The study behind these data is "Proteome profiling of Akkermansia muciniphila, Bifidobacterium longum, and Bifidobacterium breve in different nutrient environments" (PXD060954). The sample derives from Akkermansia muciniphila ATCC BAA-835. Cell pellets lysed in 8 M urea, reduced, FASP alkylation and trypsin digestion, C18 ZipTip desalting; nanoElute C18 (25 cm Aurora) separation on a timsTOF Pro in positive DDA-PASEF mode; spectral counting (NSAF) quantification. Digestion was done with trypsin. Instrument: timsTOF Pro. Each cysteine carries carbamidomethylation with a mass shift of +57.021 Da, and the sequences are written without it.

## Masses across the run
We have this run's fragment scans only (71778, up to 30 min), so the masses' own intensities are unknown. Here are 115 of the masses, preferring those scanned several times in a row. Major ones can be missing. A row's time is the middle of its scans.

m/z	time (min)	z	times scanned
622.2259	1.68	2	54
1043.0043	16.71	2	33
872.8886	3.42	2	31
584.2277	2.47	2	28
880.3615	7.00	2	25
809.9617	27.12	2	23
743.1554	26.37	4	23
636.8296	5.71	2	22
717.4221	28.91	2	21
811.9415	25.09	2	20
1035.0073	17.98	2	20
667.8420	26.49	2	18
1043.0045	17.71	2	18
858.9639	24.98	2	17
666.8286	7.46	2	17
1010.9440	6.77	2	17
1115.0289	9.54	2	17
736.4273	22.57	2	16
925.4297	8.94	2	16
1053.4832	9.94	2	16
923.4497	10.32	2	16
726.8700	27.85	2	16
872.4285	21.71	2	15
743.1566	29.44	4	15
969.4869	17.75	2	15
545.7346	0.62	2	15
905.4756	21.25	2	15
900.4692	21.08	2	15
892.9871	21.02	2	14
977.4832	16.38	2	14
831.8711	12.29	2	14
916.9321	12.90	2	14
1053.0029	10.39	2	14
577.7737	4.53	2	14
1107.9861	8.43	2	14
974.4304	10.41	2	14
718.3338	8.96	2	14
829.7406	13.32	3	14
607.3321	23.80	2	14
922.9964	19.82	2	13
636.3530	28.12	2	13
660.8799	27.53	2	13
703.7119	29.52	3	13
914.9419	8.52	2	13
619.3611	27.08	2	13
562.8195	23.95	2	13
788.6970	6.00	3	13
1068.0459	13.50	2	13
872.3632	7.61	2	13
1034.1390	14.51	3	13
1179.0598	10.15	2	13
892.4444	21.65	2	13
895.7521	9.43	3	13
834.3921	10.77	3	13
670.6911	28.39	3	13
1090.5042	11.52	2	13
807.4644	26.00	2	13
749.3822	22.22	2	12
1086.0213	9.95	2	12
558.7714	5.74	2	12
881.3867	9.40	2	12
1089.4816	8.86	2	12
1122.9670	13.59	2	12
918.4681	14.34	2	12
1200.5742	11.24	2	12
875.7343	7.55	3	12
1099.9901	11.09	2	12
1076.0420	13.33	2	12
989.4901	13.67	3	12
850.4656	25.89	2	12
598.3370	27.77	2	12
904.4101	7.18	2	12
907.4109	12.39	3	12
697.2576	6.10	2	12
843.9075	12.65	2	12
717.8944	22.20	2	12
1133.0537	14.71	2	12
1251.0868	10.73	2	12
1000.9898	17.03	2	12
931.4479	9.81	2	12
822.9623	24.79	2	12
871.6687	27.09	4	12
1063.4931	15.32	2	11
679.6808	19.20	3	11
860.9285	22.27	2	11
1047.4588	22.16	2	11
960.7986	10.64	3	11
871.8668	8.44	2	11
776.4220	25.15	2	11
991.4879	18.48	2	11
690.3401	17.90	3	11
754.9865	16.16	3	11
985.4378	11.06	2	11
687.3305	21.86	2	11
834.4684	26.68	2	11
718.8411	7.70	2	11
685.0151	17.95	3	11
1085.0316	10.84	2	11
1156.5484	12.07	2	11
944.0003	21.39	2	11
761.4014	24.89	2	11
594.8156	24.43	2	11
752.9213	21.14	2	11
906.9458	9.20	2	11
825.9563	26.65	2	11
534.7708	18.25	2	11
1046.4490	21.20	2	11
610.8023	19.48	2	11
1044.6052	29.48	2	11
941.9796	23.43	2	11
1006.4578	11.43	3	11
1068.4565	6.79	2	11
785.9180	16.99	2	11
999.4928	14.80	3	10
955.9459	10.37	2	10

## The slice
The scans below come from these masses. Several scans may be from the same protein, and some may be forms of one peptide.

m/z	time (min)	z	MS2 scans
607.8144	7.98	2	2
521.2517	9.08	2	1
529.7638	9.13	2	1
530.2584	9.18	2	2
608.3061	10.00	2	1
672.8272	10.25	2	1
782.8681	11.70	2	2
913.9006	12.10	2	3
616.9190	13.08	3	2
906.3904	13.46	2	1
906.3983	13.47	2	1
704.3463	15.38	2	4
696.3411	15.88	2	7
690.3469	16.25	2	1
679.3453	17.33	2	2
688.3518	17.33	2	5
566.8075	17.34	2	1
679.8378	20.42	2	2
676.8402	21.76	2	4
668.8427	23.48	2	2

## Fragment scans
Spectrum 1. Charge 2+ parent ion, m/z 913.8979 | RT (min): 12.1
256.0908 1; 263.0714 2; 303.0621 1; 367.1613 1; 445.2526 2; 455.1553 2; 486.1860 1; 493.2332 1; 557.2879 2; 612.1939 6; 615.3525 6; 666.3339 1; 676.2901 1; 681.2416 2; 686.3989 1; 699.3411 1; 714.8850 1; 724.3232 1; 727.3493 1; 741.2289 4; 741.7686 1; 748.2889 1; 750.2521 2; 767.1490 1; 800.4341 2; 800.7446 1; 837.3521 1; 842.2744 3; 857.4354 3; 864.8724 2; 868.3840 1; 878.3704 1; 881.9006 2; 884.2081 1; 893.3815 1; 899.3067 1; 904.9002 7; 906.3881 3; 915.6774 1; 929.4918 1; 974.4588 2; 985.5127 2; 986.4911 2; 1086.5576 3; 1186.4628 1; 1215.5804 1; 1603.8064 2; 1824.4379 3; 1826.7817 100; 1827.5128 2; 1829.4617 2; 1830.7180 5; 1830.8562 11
Proposed peptide: M(+15.99)DGYEETGAGNAGLNVGR, probability 0.99
Source protein: Outer membrane autotransporter barrel domain protein (Amuc_1283, B2URM3)
Peak assignments: 256.0908 is b3-CH4SO | 263.0714 is b2 | 445.2526 is y4 | 612.1939 is b5 | 615.3525 is y6 | 686.3989 is y7 | 741.2289 is b6 | 800.4341 is y8 | 842.2744 is b7 | 881.9006 is precursor-CH4SO++ | 899.3067 is b8 | 904.9002 is precursor-H2O++ | 985.5127 is y11 | 1086.5576 is y12 | 1826.7817 is precursor

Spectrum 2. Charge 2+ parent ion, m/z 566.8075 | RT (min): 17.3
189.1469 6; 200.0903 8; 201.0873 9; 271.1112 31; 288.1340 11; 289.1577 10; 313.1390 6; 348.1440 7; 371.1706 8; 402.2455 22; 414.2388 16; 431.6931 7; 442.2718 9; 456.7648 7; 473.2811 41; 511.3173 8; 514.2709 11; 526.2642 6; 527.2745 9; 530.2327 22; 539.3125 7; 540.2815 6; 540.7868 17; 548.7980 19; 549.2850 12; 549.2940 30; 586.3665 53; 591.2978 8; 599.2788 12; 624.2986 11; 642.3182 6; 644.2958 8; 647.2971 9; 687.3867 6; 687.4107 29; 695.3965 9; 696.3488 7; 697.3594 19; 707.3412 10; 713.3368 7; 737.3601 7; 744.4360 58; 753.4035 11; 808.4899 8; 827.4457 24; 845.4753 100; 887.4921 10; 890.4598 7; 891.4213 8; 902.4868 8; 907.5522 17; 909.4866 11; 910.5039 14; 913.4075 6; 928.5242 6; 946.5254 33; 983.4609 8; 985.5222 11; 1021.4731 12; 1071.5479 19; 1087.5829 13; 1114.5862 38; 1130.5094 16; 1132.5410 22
Proposed peptide: WTTGTLALGGR, probability 0.99
Source protein: Outer membrane autotransporter barrel domain protein (Amuc_1283, B2URM3)
Peak assignments: 288.1340 is b2 | 289.1577 is y3 | 371.1706 is b3-H2O | 402.2455 is y4 | 414.2388 is y9-H2O++ | 473.2811 is y5 | 586.3665 is y6 | 642.3182 is b6-H2O | 687.4107 is y7 | 744.4360 is y8 | 845.4753 is y9 | 928.5242 is y10-H2O | 946.5254 is y10

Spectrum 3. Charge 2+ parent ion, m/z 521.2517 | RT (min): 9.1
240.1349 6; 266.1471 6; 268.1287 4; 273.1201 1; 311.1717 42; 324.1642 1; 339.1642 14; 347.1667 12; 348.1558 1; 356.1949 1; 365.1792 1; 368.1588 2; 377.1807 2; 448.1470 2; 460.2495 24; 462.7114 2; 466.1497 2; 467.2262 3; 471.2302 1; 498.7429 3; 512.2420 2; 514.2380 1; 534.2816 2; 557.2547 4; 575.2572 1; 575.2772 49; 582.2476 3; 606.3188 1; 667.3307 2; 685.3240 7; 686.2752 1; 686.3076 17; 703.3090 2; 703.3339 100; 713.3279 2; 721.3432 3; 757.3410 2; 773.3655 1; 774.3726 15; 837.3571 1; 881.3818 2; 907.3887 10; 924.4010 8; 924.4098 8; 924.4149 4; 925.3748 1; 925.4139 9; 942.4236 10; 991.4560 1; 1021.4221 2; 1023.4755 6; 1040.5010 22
Proposed peptide: VN(-17.03)AAQDLGDR, probability 0.75; anything else, probability 0.25
Source protein: Outer membrane autotransporter barrel domain protein (Amuc_1283, B2URM3), if the peptide is right
Peak assignments: 240.1349 is a3 | 268.1287 is b3 | 273.1201 is y2-NH3 | 311.1717 is a4 | 339.1642 is b4 | 347.1667 is y3 | 460.2495 is y4 | 462.7114 is y9-H2O++ | 467.2262 is b5 | 512.2420 is precursor-H2O++ | 575.2772 is y5 | 582.2476 is b6 | 685.3240 is y6-H2O | 686.3076 is y6-NH3 | 703.3339 is y6 | 757.3410 is y7-NH3 | 774.3726 is y7 | 924.4149 is y9-H2O | 942.4236 is y9

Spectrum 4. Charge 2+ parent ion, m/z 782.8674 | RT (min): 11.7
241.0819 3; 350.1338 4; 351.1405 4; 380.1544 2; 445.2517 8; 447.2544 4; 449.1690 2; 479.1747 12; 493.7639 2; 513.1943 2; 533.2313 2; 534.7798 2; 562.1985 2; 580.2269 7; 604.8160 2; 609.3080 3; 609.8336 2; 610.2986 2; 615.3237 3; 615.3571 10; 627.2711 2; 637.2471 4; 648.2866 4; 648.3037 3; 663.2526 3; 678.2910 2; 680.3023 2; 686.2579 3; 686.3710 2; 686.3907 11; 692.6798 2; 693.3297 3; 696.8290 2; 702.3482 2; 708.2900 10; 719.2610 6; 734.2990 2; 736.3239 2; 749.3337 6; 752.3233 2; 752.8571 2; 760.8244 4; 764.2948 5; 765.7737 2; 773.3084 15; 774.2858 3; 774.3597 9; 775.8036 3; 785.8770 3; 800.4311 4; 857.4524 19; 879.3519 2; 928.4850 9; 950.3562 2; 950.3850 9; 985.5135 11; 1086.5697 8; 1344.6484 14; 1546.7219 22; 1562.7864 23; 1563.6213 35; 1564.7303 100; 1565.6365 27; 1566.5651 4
Against scan 1, this peptide measures about 262.06 Da lighter. Shared peaks include scan 1's y4, y6, y7, y8, y11 and y12. Moved by the same mass: scan 1's b5 to 350.1338 (b3 here), b6 to 479.1747 (b4 here), b7 to 580.2269 (b5 here), b8 to 637.2471 (b6 here).
Proposed peptide: GYEETGAGNAGLNVGR, probability 0.99
Source protein: Outer membrane autotransporter barrel domain protein (Amuc_1283, B2URM3)
Peak assignments: 350.1338 is b3 | 445.2517 is y4 | 479.1747 is b4 | 534.7798 is y12-H2O++ | 580.2269 is b5 | 615.3571 is y6 | 637.2471 is b6 | 686.3907 is y7 | 708.2900 is b7 | 774.3597 is precursor-NH3++ | 800.4311 is y8 | 857.4524 is y9 | 879.3519 is b9 | 928.4850 is y10 | 950.3850 is b10 | 985.5135 is y11 | 1086.5697 is y12 | 1344.6484 is y14 | 1564.7303 is precursor

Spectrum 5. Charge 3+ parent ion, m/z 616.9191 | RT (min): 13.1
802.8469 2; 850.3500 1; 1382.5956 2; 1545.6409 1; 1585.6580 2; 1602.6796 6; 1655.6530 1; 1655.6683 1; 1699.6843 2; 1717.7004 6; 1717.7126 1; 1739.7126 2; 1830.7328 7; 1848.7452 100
Proposed peptide: MDGYEETGAGNAGLNVGR and a calcium ion in place of two protons (+37.947 Da), position not fixed by the fragments, probability 0.40; anything else, probability 0.60
Source protein: Outer membrane autotransporter barrel domain protein (Amuc_1283, B2URM3), if the peptide is right
Peak assignments: 850.3500 is y17-H2O++ | 1382.5956 is y14 | 1545.6409 is y15 | 1585.6580 is y16-NH3 | 1602.6796 is y16 | 1699.6843 is y17-H2O | 1717.7126 is y17 | 1848.7452 is precursor

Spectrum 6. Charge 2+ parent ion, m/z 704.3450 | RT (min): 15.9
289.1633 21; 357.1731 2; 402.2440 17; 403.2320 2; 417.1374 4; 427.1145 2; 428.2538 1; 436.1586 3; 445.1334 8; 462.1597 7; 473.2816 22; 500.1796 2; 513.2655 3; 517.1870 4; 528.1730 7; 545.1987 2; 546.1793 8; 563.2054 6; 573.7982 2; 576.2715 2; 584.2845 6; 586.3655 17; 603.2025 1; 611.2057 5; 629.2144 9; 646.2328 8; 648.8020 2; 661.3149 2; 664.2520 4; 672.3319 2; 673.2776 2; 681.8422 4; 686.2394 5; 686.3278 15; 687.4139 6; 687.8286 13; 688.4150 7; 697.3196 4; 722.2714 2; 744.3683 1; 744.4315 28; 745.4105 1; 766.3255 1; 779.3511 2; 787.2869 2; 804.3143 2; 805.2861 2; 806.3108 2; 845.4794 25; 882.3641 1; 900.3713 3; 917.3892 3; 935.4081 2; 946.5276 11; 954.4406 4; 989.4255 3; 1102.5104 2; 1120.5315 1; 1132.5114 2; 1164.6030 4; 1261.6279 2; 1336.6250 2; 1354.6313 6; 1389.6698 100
Relative to scan 2, the neutral mass is about 275.08 Da heavier. Recurring here: scan 2's y3, y4, y5, y6, y7, y8, y9 and y10. Shifted by that mass: that scan's b2 to 563.2054 (b4 here).
Proposed peptide: QDW(+31.99)TTGTLALGGR, probability 0.90
Source protein: Outer membrane autotransporter barrel domain protein (Amuc_1283, B2URM3)
Peak assignments: 289.1633 is y3 | 402.2440 is y4 | 445.1334 is b3-NH3 | 462.1597 is b3 | 473.2816 is y5 | 545.1987 is b4-H2O | 546.1793 is b4-NH3 | 563.2054 is b4 | 573.7982 is y11-H2O++ | 586.3655 is y6 | 664.2520 is b5 | 687.4139 is y7 | 744.4315 is y8 | 804.3143 is b7-H2O | 845.4794 is y9 | 917.3892 is b8-H2O | 935.4081 is b8 | 946.5276 is y10 | 989.4255 is b9-NH3 | 1102.5104 is b10-NH3 | 1164.6030 is y11

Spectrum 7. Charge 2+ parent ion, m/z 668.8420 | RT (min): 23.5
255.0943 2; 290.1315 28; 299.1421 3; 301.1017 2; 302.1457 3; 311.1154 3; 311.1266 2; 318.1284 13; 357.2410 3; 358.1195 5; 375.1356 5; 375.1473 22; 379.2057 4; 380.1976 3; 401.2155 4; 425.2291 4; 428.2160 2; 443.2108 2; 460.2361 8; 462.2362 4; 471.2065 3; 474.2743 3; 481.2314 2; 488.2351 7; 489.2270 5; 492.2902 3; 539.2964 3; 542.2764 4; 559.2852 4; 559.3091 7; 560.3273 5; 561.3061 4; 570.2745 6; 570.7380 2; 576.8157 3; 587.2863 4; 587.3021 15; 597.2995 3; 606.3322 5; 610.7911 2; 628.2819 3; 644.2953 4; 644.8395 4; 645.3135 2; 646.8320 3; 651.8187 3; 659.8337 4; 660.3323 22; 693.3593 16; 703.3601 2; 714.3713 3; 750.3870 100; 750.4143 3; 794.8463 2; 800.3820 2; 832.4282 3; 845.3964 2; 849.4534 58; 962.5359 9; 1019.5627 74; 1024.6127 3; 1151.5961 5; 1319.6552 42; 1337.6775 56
Proposed peptide: WMGLVGSNIFGR, probability 0.99
Source protein: Outer membrane autotransporter barrel domain protein (Amuc_1283, B2URM3)
Peak assignments: 290.1315 is a2 | 318.1284 is b2 | 375.1473 is b3 | 379.2057 is y3 | 425.2291 is y8++ | 460.2361 is a4 | 462.2362 is int SNIF | 488.2351 is b4 | 492.2902 is y4 | 587.3021 is b5 | 606.3322 is y5 | 659.8337 is precursor-H2O++ | 660.3323 is precursor-NH3++ | 693.3593 is y6 | 750.3870 is y7 | 832.4282 is y8-NH3 | 845.3964 is b8 | 849.4534 is y8 | 962.5359 is y9 | 1019.5627 is y10

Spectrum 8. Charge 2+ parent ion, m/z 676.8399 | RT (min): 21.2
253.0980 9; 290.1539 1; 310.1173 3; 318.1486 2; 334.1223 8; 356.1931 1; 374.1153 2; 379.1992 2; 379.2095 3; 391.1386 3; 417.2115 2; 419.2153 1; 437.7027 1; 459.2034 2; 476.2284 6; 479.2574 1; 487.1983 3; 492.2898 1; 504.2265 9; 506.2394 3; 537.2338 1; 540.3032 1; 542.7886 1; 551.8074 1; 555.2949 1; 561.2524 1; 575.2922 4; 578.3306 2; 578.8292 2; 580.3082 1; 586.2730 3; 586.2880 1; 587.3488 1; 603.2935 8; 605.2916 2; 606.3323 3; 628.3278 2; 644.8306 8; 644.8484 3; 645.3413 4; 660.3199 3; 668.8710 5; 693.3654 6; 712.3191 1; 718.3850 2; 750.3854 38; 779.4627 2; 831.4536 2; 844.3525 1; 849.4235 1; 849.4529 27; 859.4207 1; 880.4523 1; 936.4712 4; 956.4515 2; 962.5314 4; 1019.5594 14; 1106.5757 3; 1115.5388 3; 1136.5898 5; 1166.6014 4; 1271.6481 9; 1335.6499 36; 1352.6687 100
Compared with scan 7, this peptide measures about 16.00 Da heavier. Shared peaks include scan 7's y3, y4, y5, y6, y7, y8, y9 and y10. Moved by the same mass: scan 7's b2 to 334.1223, b3 to 391.1386, b4 to 504.2265, b5 to 603.2935.
Proposed peptide: WM(+15.99)GLVGSNIFGR, probability 0.99
Source protein: Outer membrane autotransporter barrel domain protein (Amuc_1283, B2URM3)
Peak assignments: 318.1486 is int M(+15.99)GL | 334.1223 is b2 | 379.2095 is y3 | 391.1386 is b3 | 476.2284 is a4 | 492.2898 is y4 | 504.2265 is b4 | 575.2922 is y11-NH3++ | 603.2935 is b5 | 606.3323 is y5 | 660.3199 is b6 | 693.3654 is y6 | 750.3854 is y7 | 831.4536 is y8-H2O | 844.3525 is b8-NH3 | 849.4529 is y8 | 956.4515 is b9-H2O | 962.5314 is y9 | 1019.5594 is y10 | 1166.6014 is y11 | 1352.6687 is precursor

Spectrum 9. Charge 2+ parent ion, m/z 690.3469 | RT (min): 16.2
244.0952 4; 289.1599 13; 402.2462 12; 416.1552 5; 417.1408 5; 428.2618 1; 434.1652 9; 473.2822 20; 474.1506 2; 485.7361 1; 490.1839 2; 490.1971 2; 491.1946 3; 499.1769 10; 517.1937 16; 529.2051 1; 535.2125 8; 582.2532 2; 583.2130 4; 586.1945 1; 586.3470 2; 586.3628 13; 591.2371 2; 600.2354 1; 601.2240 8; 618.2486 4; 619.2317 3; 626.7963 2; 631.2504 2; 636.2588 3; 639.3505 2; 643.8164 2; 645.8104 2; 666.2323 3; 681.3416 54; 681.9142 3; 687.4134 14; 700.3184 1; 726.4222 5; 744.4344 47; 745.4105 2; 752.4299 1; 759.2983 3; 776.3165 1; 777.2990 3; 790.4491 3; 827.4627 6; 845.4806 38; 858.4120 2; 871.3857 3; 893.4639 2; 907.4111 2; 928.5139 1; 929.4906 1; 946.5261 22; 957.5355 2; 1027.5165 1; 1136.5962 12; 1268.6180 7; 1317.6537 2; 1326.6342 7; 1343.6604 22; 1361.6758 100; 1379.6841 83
Compared with scan 6, this peptide measures about 28.00 Da lighter. Shared peaks include scan 6's y3, y4, y5, y6, y7, y8, y9 and y10. Shifted by that mass: scan 6's b3 to 434.1652, b4 to 535.2125, b5 to 636.2588, b8 to 907.4111, y11 to 1136.5962.
Proposed peptide: QDW(+3.99)TTGTLALGGR, probability 0.90
Source protein: Outer membrane autotransporter barrel domain protein (Amuc_1283, B2URM3)
Peak assignments: 244.0952 is b2 | 289.1599 is y3 | 402.2462 is y4 | 416.1552 is b3-H2O | 417.1408 is b3-NH3 | 434.1652 is b3 | 473.2822 is y5 | 535.2125 is b4 | 586.3628 is y6 | 618.2486 is b5-H2O | 619.2317 is b5-NH3 | 636.2588 is b5 | 681.3416 is precursor-H2O++ | 687.4134 is y7 | 726.4222 is y8-H2O | 744.4344 is y8 | 776.3165 is b7-H2O | 777.2990 is b7-NH3 | 827.4627 is y9-H2O | 845.4806 is y9 | 907.4111 is b8 | 928.5139 is y10-H2O | 929.4906 is y10-NH3 | 946.5261 is y10 | 1136.5962 is y11 | 1379.6841 is precursor

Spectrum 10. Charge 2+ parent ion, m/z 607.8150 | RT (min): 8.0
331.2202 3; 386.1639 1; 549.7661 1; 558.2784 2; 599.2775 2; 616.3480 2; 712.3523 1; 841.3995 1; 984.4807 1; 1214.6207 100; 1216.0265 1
Proposed peptide: VNAAQDLGDRR, probability 0.90
Source protein: Outer membrane autotransporter barrel domain protein (Amuc_1283, B2URM3)
Peak assignments: 331.2202 is y2 | 549.7661 is y10-NH3++ | 558.2784 is y10++ | 599.2775 is b6 | 616.3480 is y5 | 712.3523 is b7 | 984.4807 is y9-NH3 | 1214.6207 is precursor

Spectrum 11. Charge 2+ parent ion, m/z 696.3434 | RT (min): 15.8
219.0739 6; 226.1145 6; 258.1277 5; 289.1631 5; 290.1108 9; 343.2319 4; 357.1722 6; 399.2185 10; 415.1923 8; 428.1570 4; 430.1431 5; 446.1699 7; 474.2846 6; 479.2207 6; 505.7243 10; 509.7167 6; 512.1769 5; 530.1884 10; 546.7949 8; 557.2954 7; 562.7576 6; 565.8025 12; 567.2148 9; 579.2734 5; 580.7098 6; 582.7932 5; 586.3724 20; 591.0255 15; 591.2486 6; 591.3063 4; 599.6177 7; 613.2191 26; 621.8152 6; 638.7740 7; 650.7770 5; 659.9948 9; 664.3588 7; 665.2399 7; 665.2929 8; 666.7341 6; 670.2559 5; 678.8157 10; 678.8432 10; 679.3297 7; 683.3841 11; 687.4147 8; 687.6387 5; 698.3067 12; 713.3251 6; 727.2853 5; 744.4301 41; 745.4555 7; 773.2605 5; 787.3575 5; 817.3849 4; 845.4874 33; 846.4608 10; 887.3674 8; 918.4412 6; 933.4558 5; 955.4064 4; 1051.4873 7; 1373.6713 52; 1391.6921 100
Proposed peptide: QDW(+15.99)TTGTLALGGR, probability 0.40; anything else, probability 0.60
Source protein: Outer membrane autotransporter barrel domain protein (Amuc_1283, B2URM3), if the peptide is right
Peak assignments: 289.1631 is y3 | 428.1570 is b3-H2O | 446.1699 is b3 | 530.1884 is b4-NH3 | 565.8025 is y11-H2O++ | 586.3724 is y6 | 687.4147 is y7 | 744.4301 is y8 | 845.4874 is y9 | 1391.6921 is precursor

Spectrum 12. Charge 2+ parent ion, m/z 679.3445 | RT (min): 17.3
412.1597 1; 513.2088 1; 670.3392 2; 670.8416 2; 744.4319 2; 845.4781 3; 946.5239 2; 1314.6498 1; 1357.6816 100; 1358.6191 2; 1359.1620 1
Proposed peptide: QD(-18.01)WTTGTLALGGR, probability 0.35; anything else, probability 0.65
Source protein: Outer membrane autotransporter barrel domain protein (Amuc_1283, B2URM3), if the peptide is right
Peak assignments: 412.1597 is b3 | 513.2088 is b4 | 670.3392 is precursor-H2O++ | 670.8416 is precursor-H2O++ isotope | 744.4319 is y8 | 845.4781 is y9 | 946.5239 is y10 | 1357.6816 is precursor

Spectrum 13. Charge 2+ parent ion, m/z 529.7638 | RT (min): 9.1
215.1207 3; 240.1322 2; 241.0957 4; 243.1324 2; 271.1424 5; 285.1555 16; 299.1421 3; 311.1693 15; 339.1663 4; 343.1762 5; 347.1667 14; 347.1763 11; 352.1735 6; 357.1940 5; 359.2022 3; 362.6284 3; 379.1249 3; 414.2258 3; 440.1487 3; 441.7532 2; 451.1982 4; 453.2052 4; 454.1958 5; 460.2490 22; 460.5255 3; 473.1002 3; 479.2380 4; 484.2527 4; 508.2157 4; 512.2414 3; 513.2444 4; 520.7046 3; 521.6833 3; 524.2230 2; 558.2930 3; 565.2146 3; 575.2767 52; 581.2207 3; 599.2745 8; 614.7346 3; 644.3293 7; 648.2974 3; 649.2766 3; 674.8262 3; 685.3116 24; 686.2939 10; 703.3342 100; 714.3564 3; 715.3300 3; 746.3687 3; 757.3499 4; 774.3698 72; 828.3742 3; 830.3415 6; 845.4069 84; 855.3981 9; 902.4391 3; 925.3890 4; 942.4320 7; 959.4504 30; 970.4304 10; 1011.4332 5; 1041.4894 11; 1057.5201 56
Proposed peptide: VNAAQDLGDR, probability 0.99
Source protein: Outer membrane autotransporter barrel domain protein (Amuc_1283, B2URM3)
Peak assignments: 285.1555 is b3 | 339.1663 is b4-NH3 | 347.1667 is y3 | 352.1735 is y6++ | 460.2490 is y4 | 484.2527 is b5 | 575.2767 is y5 | 599.2745 is b6 | 703.3342 is y6 | 757.3499 is y7-NH3 | 774.3698 is y7 | 828.3742 is y8-NH3 | 845.4069 is y8 | 942.4320 is y9-NH3 | 959.4504 is y9

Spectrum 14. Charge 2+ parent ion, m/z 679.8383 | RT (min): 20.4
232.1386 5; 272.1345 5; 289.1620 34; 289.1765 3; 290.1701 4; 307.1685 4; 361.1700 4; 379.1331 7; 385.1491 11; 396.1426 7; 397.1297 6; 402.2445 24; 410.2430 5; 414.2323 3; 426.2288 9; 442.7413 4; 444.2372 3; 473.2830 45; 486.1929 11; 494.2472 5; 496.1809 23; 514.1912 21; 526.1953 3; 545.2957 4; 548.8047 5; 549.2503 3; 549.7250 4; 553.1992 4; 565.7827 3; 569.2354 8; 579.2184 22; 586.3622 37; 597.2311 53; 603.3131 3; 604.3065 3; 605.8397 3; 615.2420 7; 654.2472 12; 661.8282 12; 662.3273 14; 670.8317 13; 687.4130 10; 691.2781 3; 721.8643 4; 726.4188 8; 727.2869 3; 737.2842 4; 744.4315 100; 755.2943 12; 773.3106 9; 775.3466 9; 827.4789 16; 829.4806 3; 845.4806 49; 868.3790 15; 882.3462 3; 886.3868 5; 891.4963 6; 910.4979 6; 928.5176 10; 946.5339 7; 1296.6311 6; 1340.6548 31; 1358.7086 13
Relative to scan 9, this peptide measures about 21.02 Da lighter. Shared peaks include that scan's y3, y4, y5, y6, y7, y8, y9 and y10. Moved by the same mass: that scan's b4 to 514.1912, b5 to 615.2420, b8 to 886.3868.
Proposed peptide: (-17.03)-QDWTTGTLALGGR, probability 0.99
Source protein: Outer membrane autotransporter barrel domain protein (Amuc_1283, B2URM3)
Peak assignments: 232.1386 is y2 | 272.1345 is y3-NH3 | 289.1620 is y3 | 361.1700 is int TTGT | 385.1491 is a3 | 402.2445 is y4 | 414.2323 is y9-H2O++ | 473.2830 is y5 | 486.1929 is a4 | 496.1809 is b4-H2O | 514.1912 is b4 | 586.3622 is y6 | 597.2311 is b5-H2O | 615.2420 is b5 | 654.2472 is b6-H2O | 670.8317 is precursor-H2O++ | 687.4130 is y7 | 726.4188 is y8-H2O | 744.4315 is y8 | 755.2943 is b7-H2O | 773.3106 is b7 | 827.4789 is y9-H2O | 845.4806 is y9 | 868.3790 is b8-H2O | 886.3868 is b8 | 928.5176 is y10-H2O | 946.5339 is y10

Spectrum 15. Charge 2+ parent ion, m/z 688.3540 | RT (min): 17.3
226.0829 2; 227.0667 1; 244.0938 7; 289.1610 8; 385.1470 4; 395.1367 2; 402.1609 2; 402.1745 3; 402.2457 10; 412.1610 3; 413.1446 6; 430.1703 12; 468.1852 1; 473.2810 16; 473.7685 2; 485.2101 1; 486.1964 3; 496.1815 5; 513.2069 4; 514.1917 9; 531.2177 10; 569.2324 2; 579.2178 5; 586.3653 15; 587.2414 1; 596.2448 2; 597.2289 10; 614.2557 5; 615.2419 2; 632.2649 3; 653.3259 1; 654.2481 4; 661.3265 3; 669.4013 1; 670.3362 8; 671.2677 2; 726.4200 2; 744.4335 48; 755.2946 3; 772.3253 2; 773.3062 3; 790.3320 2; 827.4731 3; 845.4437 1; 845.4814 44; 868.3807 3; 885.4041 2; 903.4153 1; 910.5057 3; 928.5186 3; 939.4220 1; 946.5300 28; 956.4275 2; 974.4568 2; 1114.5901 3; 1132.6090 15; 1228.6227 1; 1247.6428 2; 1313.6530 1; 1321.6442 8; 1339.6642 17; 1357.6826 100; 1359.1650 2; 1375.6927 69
Relative to scan 9, this peptide measures about 3.99 Da lighter. The peaks in common include that scan's b2, y3, y4, y5, y6, y8, y9 and y10. Moved by the same mass: that scan's b3 to 430.1703, b4 to 531.2177, b5 to 632.2649, b8 to 903.4153, y11 to 1132.6090.
Proposed peptide: QDWTTGTLALGGR, probability 0.90
Source protein: Outer membrane autotransporter barrel domain protein (Amuc_1283, B2URM3)
Peak assignments: 226.0829 is b2-H2O | 227.0667 is b2-NH3 | 244.0938 is b2 | 289.1610 is y3 | 402.1745 is a3 | 402.2457 is y4 | 412.1610 is b3-H2O | 413.1446 is b3-NH3 | 430.1703 is b3 | 473.2810 is y5 | 473.7685 is y10++ | 513.2069 is b4-H2O | 514.1917 is b4-NH3 | 531.2177 is b4 | 586.3653 is y6 | 614.2557 is b5-H2O | 615.2419 is b5-NH3 | 632.2649 is b5 | 669.4013 is y7-H2O | 726.4200 is y8-H2O | 744.4335 is y8 | 772.3253 is b7-H2O | 773.3062 is b7-NH3 | 790.3320 is b7 | 827.4731 is y9-H2O | 845.4814 is y9 | 885.4041 is b8-H2O | 903.4153 is b8 | 928.5186 is y10-H2O | 946.5300 is y10 | 974.4568 is b9 | 1114.5901 is y11-H2O | 1132.6090 is y11 | 1247.6428 is y12 | 1375.6927 is precursor

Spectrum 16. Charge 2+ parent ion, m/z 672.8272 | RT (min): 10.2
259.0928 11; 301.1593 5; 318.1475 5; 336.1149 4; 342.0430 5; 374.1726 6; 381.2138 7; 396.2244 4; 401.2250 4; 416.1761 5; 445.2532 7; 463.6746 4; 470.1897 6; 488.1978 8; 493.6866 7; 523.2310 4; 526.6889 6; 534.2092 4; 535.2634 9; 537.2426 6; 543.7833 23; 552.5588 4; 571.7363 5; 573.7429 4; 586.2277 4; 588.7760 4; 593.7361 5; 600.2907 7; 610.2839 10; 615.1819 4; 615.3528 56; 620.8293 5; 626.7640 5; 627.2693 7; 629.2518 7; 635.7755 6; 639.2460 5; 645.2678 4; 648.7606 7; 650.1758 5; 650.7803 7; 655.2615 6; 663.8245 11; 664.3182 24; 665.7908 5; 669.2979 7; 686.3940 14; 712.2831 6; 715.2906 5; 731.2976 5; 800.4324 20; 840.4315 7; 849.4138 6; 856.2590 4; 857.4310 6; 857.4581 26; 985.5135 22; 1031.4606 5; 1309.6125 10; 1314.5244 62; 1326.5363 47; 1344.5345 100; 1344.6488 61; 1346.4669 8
Compared with scan 4, the neutral mass is about 220.08 Da lighter. The peaks in common include that scan's y4, y6, y7, y8, y9 and y11. Moved by the same mass: that scan's b4 to 259.0928 (b2 here), b7 to 488.1978 (b5 here).
Proposed peptide: EETGAGNAGLNVGR, probability 0.99
Source protein: Outer membrane autotransporter barrel domain protein (Amuc_1283, B2URM3)
Peak assignments: 259.0928 is b2 | 445.2532 is y4 | 470.1897 is b5-H2O | 488.1978 is b5 | 535.2634 is y12-NH3++ | 543.7833 is y12++ | 615.3528 is y6 | 663.8245 is precursor-H2O++ | 664.3182 is precursor-NH3++ | 686.3940 is y7 | 712.2831 is b8-H2O | 800.4324 is y8 | 840.4315 is y9-NH3 | 857.4581 is y9 | 985.5135 is y11 | 1344.6488 is precursor

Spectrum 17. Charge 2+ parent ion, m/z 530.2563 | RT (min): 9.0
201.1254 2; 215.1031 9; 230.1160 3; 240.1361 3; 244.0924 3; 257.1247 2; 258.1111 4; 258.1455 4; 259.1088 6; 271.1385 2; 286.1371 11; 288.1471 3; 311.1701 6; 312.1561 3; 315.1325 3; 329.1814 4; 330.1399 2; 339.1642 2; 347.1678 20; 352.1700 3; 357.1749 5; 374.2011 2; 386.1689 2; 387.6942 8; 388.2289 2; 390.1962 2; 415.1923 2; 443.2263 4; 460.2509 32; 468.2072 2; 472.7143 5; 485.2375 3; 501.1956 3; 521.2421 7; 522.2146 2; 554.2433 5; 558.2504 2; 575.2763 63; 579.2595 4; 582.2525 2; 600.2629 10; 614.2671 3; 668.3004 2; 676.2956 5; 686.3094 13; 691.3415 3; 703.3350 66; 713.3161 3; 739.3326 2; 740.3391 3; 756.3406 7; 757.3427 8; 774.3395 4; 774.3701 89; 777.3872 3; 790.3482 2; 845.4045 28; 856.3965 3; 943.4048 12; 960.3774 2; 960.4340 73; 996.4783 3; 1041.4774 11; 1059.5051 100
Compared with scan 13, this peptide measures about 0.99 Da heavier. Recurring here: that scan's y3, y4, y5, y6, y6++, y7 and y8. Shifted by that mass: scan 13's b3 to 286.1371, b5 to 485.2375, b6 to 600.2629, y9 to 960.4340.
Proposed peptide: VN(+0.98)AAQDLGDR, probability 0.99
Source protein: Outer membrane autotransporter barrel domain protein (Amuc_1283, B2URM3)
Peak assignments: 215.1031 is b2 | 244.0924 is int QD | 258.1455 is a3 | 271.1385 is int AAQ | 286.1371 is b3 | 288.1471 is y5++ | 329.1814 is a4 | 330.1399 is y3-NH3 | 339.1642 is b4-H2O | 347.1678 is y3 | 352.1700 is y6++ | 357.1749 is b4 | 386.1689 is int N(+0.98)AAQ | 387.6942 is y7++ | 443.2263 is y4-NH3 | 460.2509 is y4 | 468.2072 is b5-NH3 | 485.2375 is b5 | 521.2421 is precursor-H2O++ | 558.2504 is y5-NH3 | 575.2763 is y5 | 582.2525 is b6-H2O | 600.2629 is b6 | 686.3094 is y6-NH3 | 703.3350 is y6 | 757.3427 is y7-NH3 | 774.3701 is y7 | 845.4045 is y8 | 943.4048 is y9-NH3 | 960.4340 is y9 | 1059.5051 is precursor

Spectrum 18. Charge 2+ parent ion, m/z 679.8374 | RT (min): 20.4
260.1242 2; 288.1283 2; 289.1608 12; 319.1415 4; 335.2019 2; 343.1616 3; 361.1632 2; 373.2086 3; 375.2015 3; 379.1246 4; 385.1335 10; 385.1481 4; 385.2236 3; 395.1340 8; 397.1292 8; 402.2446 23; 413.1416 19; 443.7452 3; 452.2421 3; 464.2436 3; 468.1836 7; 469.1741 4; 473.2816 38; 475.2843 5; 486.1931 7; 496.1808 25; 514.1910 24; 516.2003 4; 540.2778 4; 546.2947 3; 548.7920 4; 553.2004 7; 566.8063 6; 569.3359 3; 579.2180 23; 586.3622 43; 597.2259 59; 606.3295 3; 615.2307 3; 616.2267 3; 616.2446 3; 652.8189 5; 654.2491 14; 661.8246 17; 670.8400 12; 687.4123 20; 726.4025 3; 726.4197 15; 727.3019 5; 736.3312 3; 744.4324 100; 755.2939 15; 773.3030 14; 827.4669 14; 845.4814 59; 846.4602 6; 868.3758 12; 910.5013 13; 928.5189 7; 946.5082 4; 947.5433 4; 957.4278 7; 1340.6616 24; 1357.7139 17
The same precursor as scan 14 and at about the same time. Shared peaks include that scan's b7, y3, y4, y5, y6, y7, y8 and y9.
Proposed peptide: (-17.03)-QDWTTGTLALGGR, probability 0.99
Source protein: Outer membrane autotransporter barrel domain protein (Amuc_1283, B2URM3)
Peak assignments: 260.1242 is int TTG | 289.1608 is y3 | 335.2019 is y7-H2O++ | 373.2086 is int TGTL | 385.1481 is a3 | 395.1340 is b3-H2O | 402.2446 is y4 | 413.1416 is b3 | 473.2816 is y5 | 486.1931 is a4 | 496.1808 is b4-H2O | 514.1910 is b4 | 566.8063 is y11++ | 569.3359 is y6-NH3 | 586.3622 is y6 | 597.2259 is b5-H2O | 654.2491 is b6-H2O | 687.4123 is y7 | 726.4197 is y8-H2O | 744.4324 is y8 | 755.2939 is b7-H2O | 773.3030 is b7 | 827.4669 is y9-H2O | 845.4814 is y9 | 868.3758 is b8-H2O | 928.5189 is y10-H2O | 957.4278 is b9

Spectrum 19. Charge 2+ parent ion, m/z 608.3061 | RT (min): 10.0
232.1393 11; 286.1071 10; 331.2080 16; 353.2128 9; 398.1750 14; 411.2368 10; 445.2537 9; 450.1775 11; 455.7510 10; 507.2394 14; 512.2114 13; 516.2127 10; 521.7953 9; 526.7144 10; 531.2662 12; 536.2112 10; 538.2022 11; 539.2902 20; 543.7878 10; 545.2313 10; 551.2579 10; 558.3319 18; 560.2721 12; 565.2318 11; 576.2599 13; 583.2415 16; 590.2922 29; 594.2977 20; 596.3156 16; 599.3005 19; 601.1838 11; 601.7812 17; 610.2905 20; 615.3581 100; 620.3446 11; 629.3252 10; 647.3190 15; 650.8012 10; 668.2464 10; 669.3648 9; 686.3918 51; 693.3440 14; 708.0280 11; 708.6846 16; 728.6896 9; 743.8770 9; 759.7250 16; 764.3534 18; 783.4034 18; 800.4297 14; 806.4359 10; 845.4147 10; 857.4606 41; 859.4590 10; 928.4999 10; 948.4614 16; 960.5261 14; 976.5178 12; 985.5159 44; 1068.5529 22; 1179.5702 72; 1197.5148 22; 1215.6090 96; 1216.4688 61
Compared with scan 16, the neutral mass is about 129.04 Da lighter. The peaks in common include scan 16's y4, y6, y7, y8, y9, y11 and y12++.
Proposed peptide: ETGAGNAGLNVGR, probability 0.99
Source protein: Outer membrane autotransporter barrel domain protein (Amuc_1283, B2URM3)
Peak assignments: 232.1393 is y2 | 331.2080 is y3 | 445.2537 is y4 | 512.2114 is b6-H2O | 543.7878 is y12++ | 558.3319 is y5 | 583.2415 is b7-H2O | 599.3005 is precursor-H2O++ | 615.3581 is y6 | 669.3648 is y7-NH3 | 686.3918 is y7 | 783.4034 is y8-NH3 | 800.4297 is y8 | 857.4606 is y9 | 928.4999 is y10 | 985.5159 is y11 | 1068.5529 is y12-H2O | 1215.6090 is precursor

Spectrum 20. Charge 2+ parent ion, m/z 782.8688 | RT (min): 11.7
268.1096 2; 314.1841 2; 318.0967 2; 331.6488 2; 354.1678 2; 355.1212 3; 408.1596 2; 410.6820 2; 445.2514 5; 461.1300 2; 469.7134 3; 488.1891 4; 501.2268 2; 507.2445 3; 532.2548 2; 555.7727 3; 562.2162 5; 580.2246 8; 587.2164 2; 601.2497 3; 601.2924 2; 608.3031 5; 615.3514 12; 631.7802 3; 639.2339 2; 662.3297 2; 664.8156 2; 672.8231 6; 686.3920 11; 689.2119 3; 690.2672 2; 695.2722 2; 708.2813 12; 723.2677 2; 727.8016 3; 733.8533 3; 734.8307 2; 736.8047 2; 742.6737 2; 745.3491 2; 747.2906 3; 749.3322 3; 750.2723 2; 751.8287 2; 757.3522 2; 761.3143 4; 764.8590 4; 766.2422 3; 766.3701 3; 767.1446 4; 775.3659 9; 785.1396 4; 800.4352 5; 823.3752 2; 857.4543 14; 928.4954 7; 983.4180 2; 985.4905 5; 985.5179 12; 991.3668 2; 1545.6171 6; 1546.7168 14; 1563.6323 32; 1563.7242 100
The same precursor as scan 4 and at about the same time. Recurring here: that scan's b7, y4, y6, y7, y8, y9, y10 and y11.
Proposed peptide: GYEETGAGNAGLNVGR, probability 0.99
Source protein: Outer membrane autotransporter barrel domain protein (Amuc_1283, B2URM3)
Peak assignments: 314.1841 is y3-NH3 | 445.2514 is y4 | 562.2162 is b5-H2O | 580.2246 is b5 | 608.3031 is y13++ | 615.3514 is y6 | 672.8231 is y14++ | 686.3920 is y7 | 690.2672 is b7-H2O | 708.2813 is b7 | 745.3491 is y15-H2O++ | 747.2906 is b8-H2O | 800.4352 is y8 | 857.4543 is y9 | 928.4954 is y10 | 985.5179 is y11

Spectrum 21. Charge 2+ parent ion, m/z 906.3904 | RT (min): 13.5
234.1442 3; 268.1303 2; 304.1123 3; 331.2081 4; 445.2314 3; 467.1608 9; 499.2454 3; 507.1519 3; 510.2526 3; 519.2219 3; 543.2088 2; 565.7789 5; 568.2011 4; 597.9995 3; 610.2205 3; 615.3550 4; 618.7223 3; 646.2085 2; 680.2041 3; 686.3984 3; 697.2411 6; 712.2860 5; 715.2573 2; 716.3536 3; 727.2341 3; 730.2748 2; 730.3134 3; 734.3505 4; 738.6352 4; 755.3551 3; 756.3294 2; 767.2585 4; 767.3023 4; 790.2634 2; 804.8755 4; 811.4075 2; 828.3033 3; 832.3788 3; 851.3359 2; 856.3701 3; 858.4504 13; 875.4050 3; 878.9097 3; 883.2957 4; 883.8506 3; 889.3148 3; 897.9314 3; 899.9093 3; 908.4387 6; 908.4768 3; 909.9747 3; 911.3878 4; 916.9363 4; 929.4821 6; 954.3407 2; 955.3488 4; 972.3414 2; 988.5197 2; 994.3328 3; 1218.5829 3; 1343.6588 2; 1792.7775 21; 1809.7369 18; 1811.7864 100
Compared with scan 19, the neutral mass is about 596.17 Da heavier. Shared peaks include that scan's y3, y6 and y7.
Proposed peptide: MDGYEETGAGN(+0.98)AGLNVGR, probability 0.65; anything else, probability 0.35
Source protein: Outer membrane autotransporter barrel domain protein (Amuc_1283, B2URM3), if the peptide is right
Peak assignments: 331.2081 is y3 | 467.1608 is b4 | 615.3550 is y6 | 686.3984 is y7 | 832.3788 is y17-NH3++ | 858.4504 is y9 | 929.4821 is y10 | 954.3407 is b9 | 1811.7864 is precursor

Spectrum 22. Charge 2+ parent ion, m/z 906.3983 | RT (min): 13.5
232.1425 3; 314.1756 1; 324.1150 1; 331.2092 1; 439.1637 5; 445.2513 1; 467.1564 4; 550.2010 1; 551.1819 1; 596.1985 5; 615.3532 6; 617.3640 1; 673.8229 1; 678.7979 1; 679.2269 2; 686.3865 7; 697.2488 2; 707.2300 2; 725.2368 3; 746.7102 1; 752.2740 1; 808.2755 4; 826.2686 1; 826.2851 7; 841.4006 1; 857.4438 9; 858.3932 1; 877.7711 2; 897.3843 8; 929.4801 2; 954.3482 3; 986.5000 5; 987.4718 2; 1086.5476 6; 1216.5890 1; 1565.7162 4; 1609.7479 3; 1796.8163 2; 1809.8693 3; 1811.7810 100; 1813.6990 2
Against scan 1, this peptide measures about 15.00 Da lighter. Shared peaks include that scan's y4, y6 and y7.
Proposed peptide: MDGYEETGAGN(+0.98)AGLNVGR, probability 0.95
Source protein: Outer membrane autotransporter barrel domain protein (Amuc_1283, B2URM3)
Peak assignments: 232.1425 is y2 | 331.2092 is y3 | 439.1637 is a4 | 445.2513 is y4 | 467.1564 is b4 | 596.1985 is b5 | 615.3532 is y6 | 686.3865 is y7 | 697.2488 is a6 | 707.2300 is b6-H2O | 725.2368 is b6 | 808.2755 is b7-H2O | 826.2851 is b7 | 841.4006 is y9-NH3 | 897.3843 is precursor-H2O++ | 929.4801 is y10 | 954.3482 is b9 | 986.5000 is y11 | 1216.5890 is y13 | 1565.7162 is y16 | 1811.7810 is precursor

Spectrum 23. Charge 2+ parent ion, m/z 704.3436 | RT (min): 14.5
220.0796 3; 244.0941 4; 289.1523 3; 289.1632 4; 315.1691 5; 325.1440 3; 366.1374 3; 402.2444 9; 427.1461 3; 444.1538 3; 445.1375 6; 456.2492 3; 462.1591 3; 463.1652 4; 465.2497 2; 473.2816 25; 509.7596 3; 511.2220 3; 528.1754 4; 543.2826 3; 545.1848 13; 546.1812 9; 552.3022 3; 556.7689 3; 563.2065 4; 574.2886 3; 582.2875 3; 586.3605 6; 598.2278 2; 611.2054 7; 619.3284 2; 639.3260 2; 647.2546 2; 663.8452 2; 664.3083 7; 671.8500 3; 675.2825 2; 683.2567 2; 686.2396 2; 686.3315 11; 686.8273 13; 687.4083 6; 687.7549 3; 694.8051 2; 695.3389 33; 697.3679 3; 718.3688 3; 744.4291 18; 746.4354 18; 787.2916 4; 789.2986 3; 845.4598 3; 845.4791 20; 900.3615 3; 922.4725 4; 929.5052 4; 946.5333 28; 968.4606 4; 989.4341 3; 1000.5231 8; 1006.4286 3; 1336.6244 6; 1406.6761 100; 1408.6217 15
The same precursor as scan 6. Shared peaks include scan 6's y3, y4, y5, y6, y7, y8, y9 and y10.
Proposed peptide: QDW(+31.99)TTGTLALGGR, probability 0.90
Source protein: Outer membrane autotransporter barrel domain protein (Amuc_1283, B2URM3)
Peak assignments: 244.0941 is b2 | 289.1632 is y3 | 402.2444 is y4 | 444.1538 is b3-H2O | 445.1375 is b3-NH3 | 456.2492 is y5-NH3 | 462.1591 is b3 | 465.2497 is y10-NH3++ | 473.2816 is y5 | 546.1812 is b4-NH3 | 563.2065 is b4 | 574.2886 is y11-NH3++ | 586.3605 is y6 | 687.4083 is y7 | 695.3389 is precursor-H2O++ | 744.4291 is y8 | 845.4791 is y9 | 929.5052 is y10-NH3 | 946.5333 is y10 | 989.4341 is b9-NH3 | 1006.4286 is b9

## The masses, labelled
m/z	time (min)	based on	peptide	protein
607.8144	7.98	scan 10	VNAAQDLGDRR	Outer membrane autotransporter barrel domain protein (B2URM3)
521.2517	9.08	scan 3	VN(-17.03)AAQDLGDR (uncertain)	Outer membrane autotransporter barrel domain protein (B2URM3), if the peptide is right
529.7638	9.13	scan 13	VNAAQDLGDR	Outer membrane autotransporter barrel domain protein (B2URM3)
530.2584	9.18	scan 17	VN(+0.98)AAQDLGDR	Outer membrane autotransporter barrel domain protein (B2URM3)
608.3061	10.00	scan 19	ETGAGNAGLNVGR	Outer membrane autotransporter barrel domain protein (B2URM3)
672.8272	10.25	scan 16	EETGAGNAGLNVGR	Outer membrane autotransporter barrel domain protein (B2URM3)
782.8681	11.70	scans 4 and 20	GYEETGAGNAGLNVGR	Outer membrane autotransporter barrel domain protein (B2URM3)
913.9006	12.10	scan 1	M(+15.99)DGYEETGAGNAGLNVGR	Outer membrane autotransporter barrel domain protein (B2URM3)
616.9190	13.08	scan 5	MDGYEETGAGNAGLNVGR, carrying a calcium ion in place of two protons (+37.947 Da) at an undetermined site (only a guess)	Outer membrane autotransporter barrel domain protein (B2URM3), if the peptide is right
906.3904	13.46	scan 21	MDGYEETGAGN(+0.98)AGLNVGR (uncertain)	Outer membrane autotransporter barrel domain protein (B2URM3), if the peptide is right
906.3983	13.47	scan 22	MDGYEETGAGN(+0.98)AGLNVGR	Outer membrane autotransporter barrel domain protein (B2URM3)
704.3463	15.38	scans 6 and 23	QDW(+31.99)TTGTLALGGR	Outer membrane autotransporter barrel domain protein (B2URM3)
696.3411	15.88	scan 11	QDW(+15.99)TTGTLALGGR (only a guess)	Outer membrane autotransporter barrel domain protein (B2URM3), if the peptide is right
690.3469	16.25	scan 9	QDW(+3.99)TTGTLALGGR	Outer membrane autotransporter barrel domain protein (B2URM3)
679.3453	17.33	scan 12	QD(-18.01)WTTGTLALGGR (only a guess)	Outer membrane autotransporter barrel domain protein (B2URM3), if the peptide is right
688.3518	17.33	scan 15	QDWTTGTLALGGR	Outer membrane autotransporter barrel domain protein (B2URM3)
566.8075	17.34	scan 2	WTTGTLALGGR	Outer membrane autotransporter barrel domain protein (B2URM3)
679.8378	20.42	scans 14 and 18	(-17.03)-QDWTTGTLALGGR	Outer membrane autotransporter barrel domain protein (B2URM3)
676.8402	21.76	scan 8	WM(+15.99)GLVGSNIFGR	Outer membrane autotransporter barrel domain protein (B2URM3)
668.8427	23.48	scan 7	WMGLVGSNIFGR	Outer membrane autotransporter barrel domain protein (B2URM3)

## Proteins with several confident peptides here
- Scans 1, 2, 4, 6, 7, 8, 9, 10, 13, 14, 15, 16, 17, 18, 19, 20, 22 and 23: 9 peptides of Outer membrane autotransporter barrel domain protein (Amuc_1283, B2URM3). These scans cover residues 2887-2929 and 2937-2947 of its 3015 residues. Scans 3, 5, 11, 12 and 21 may belong here too.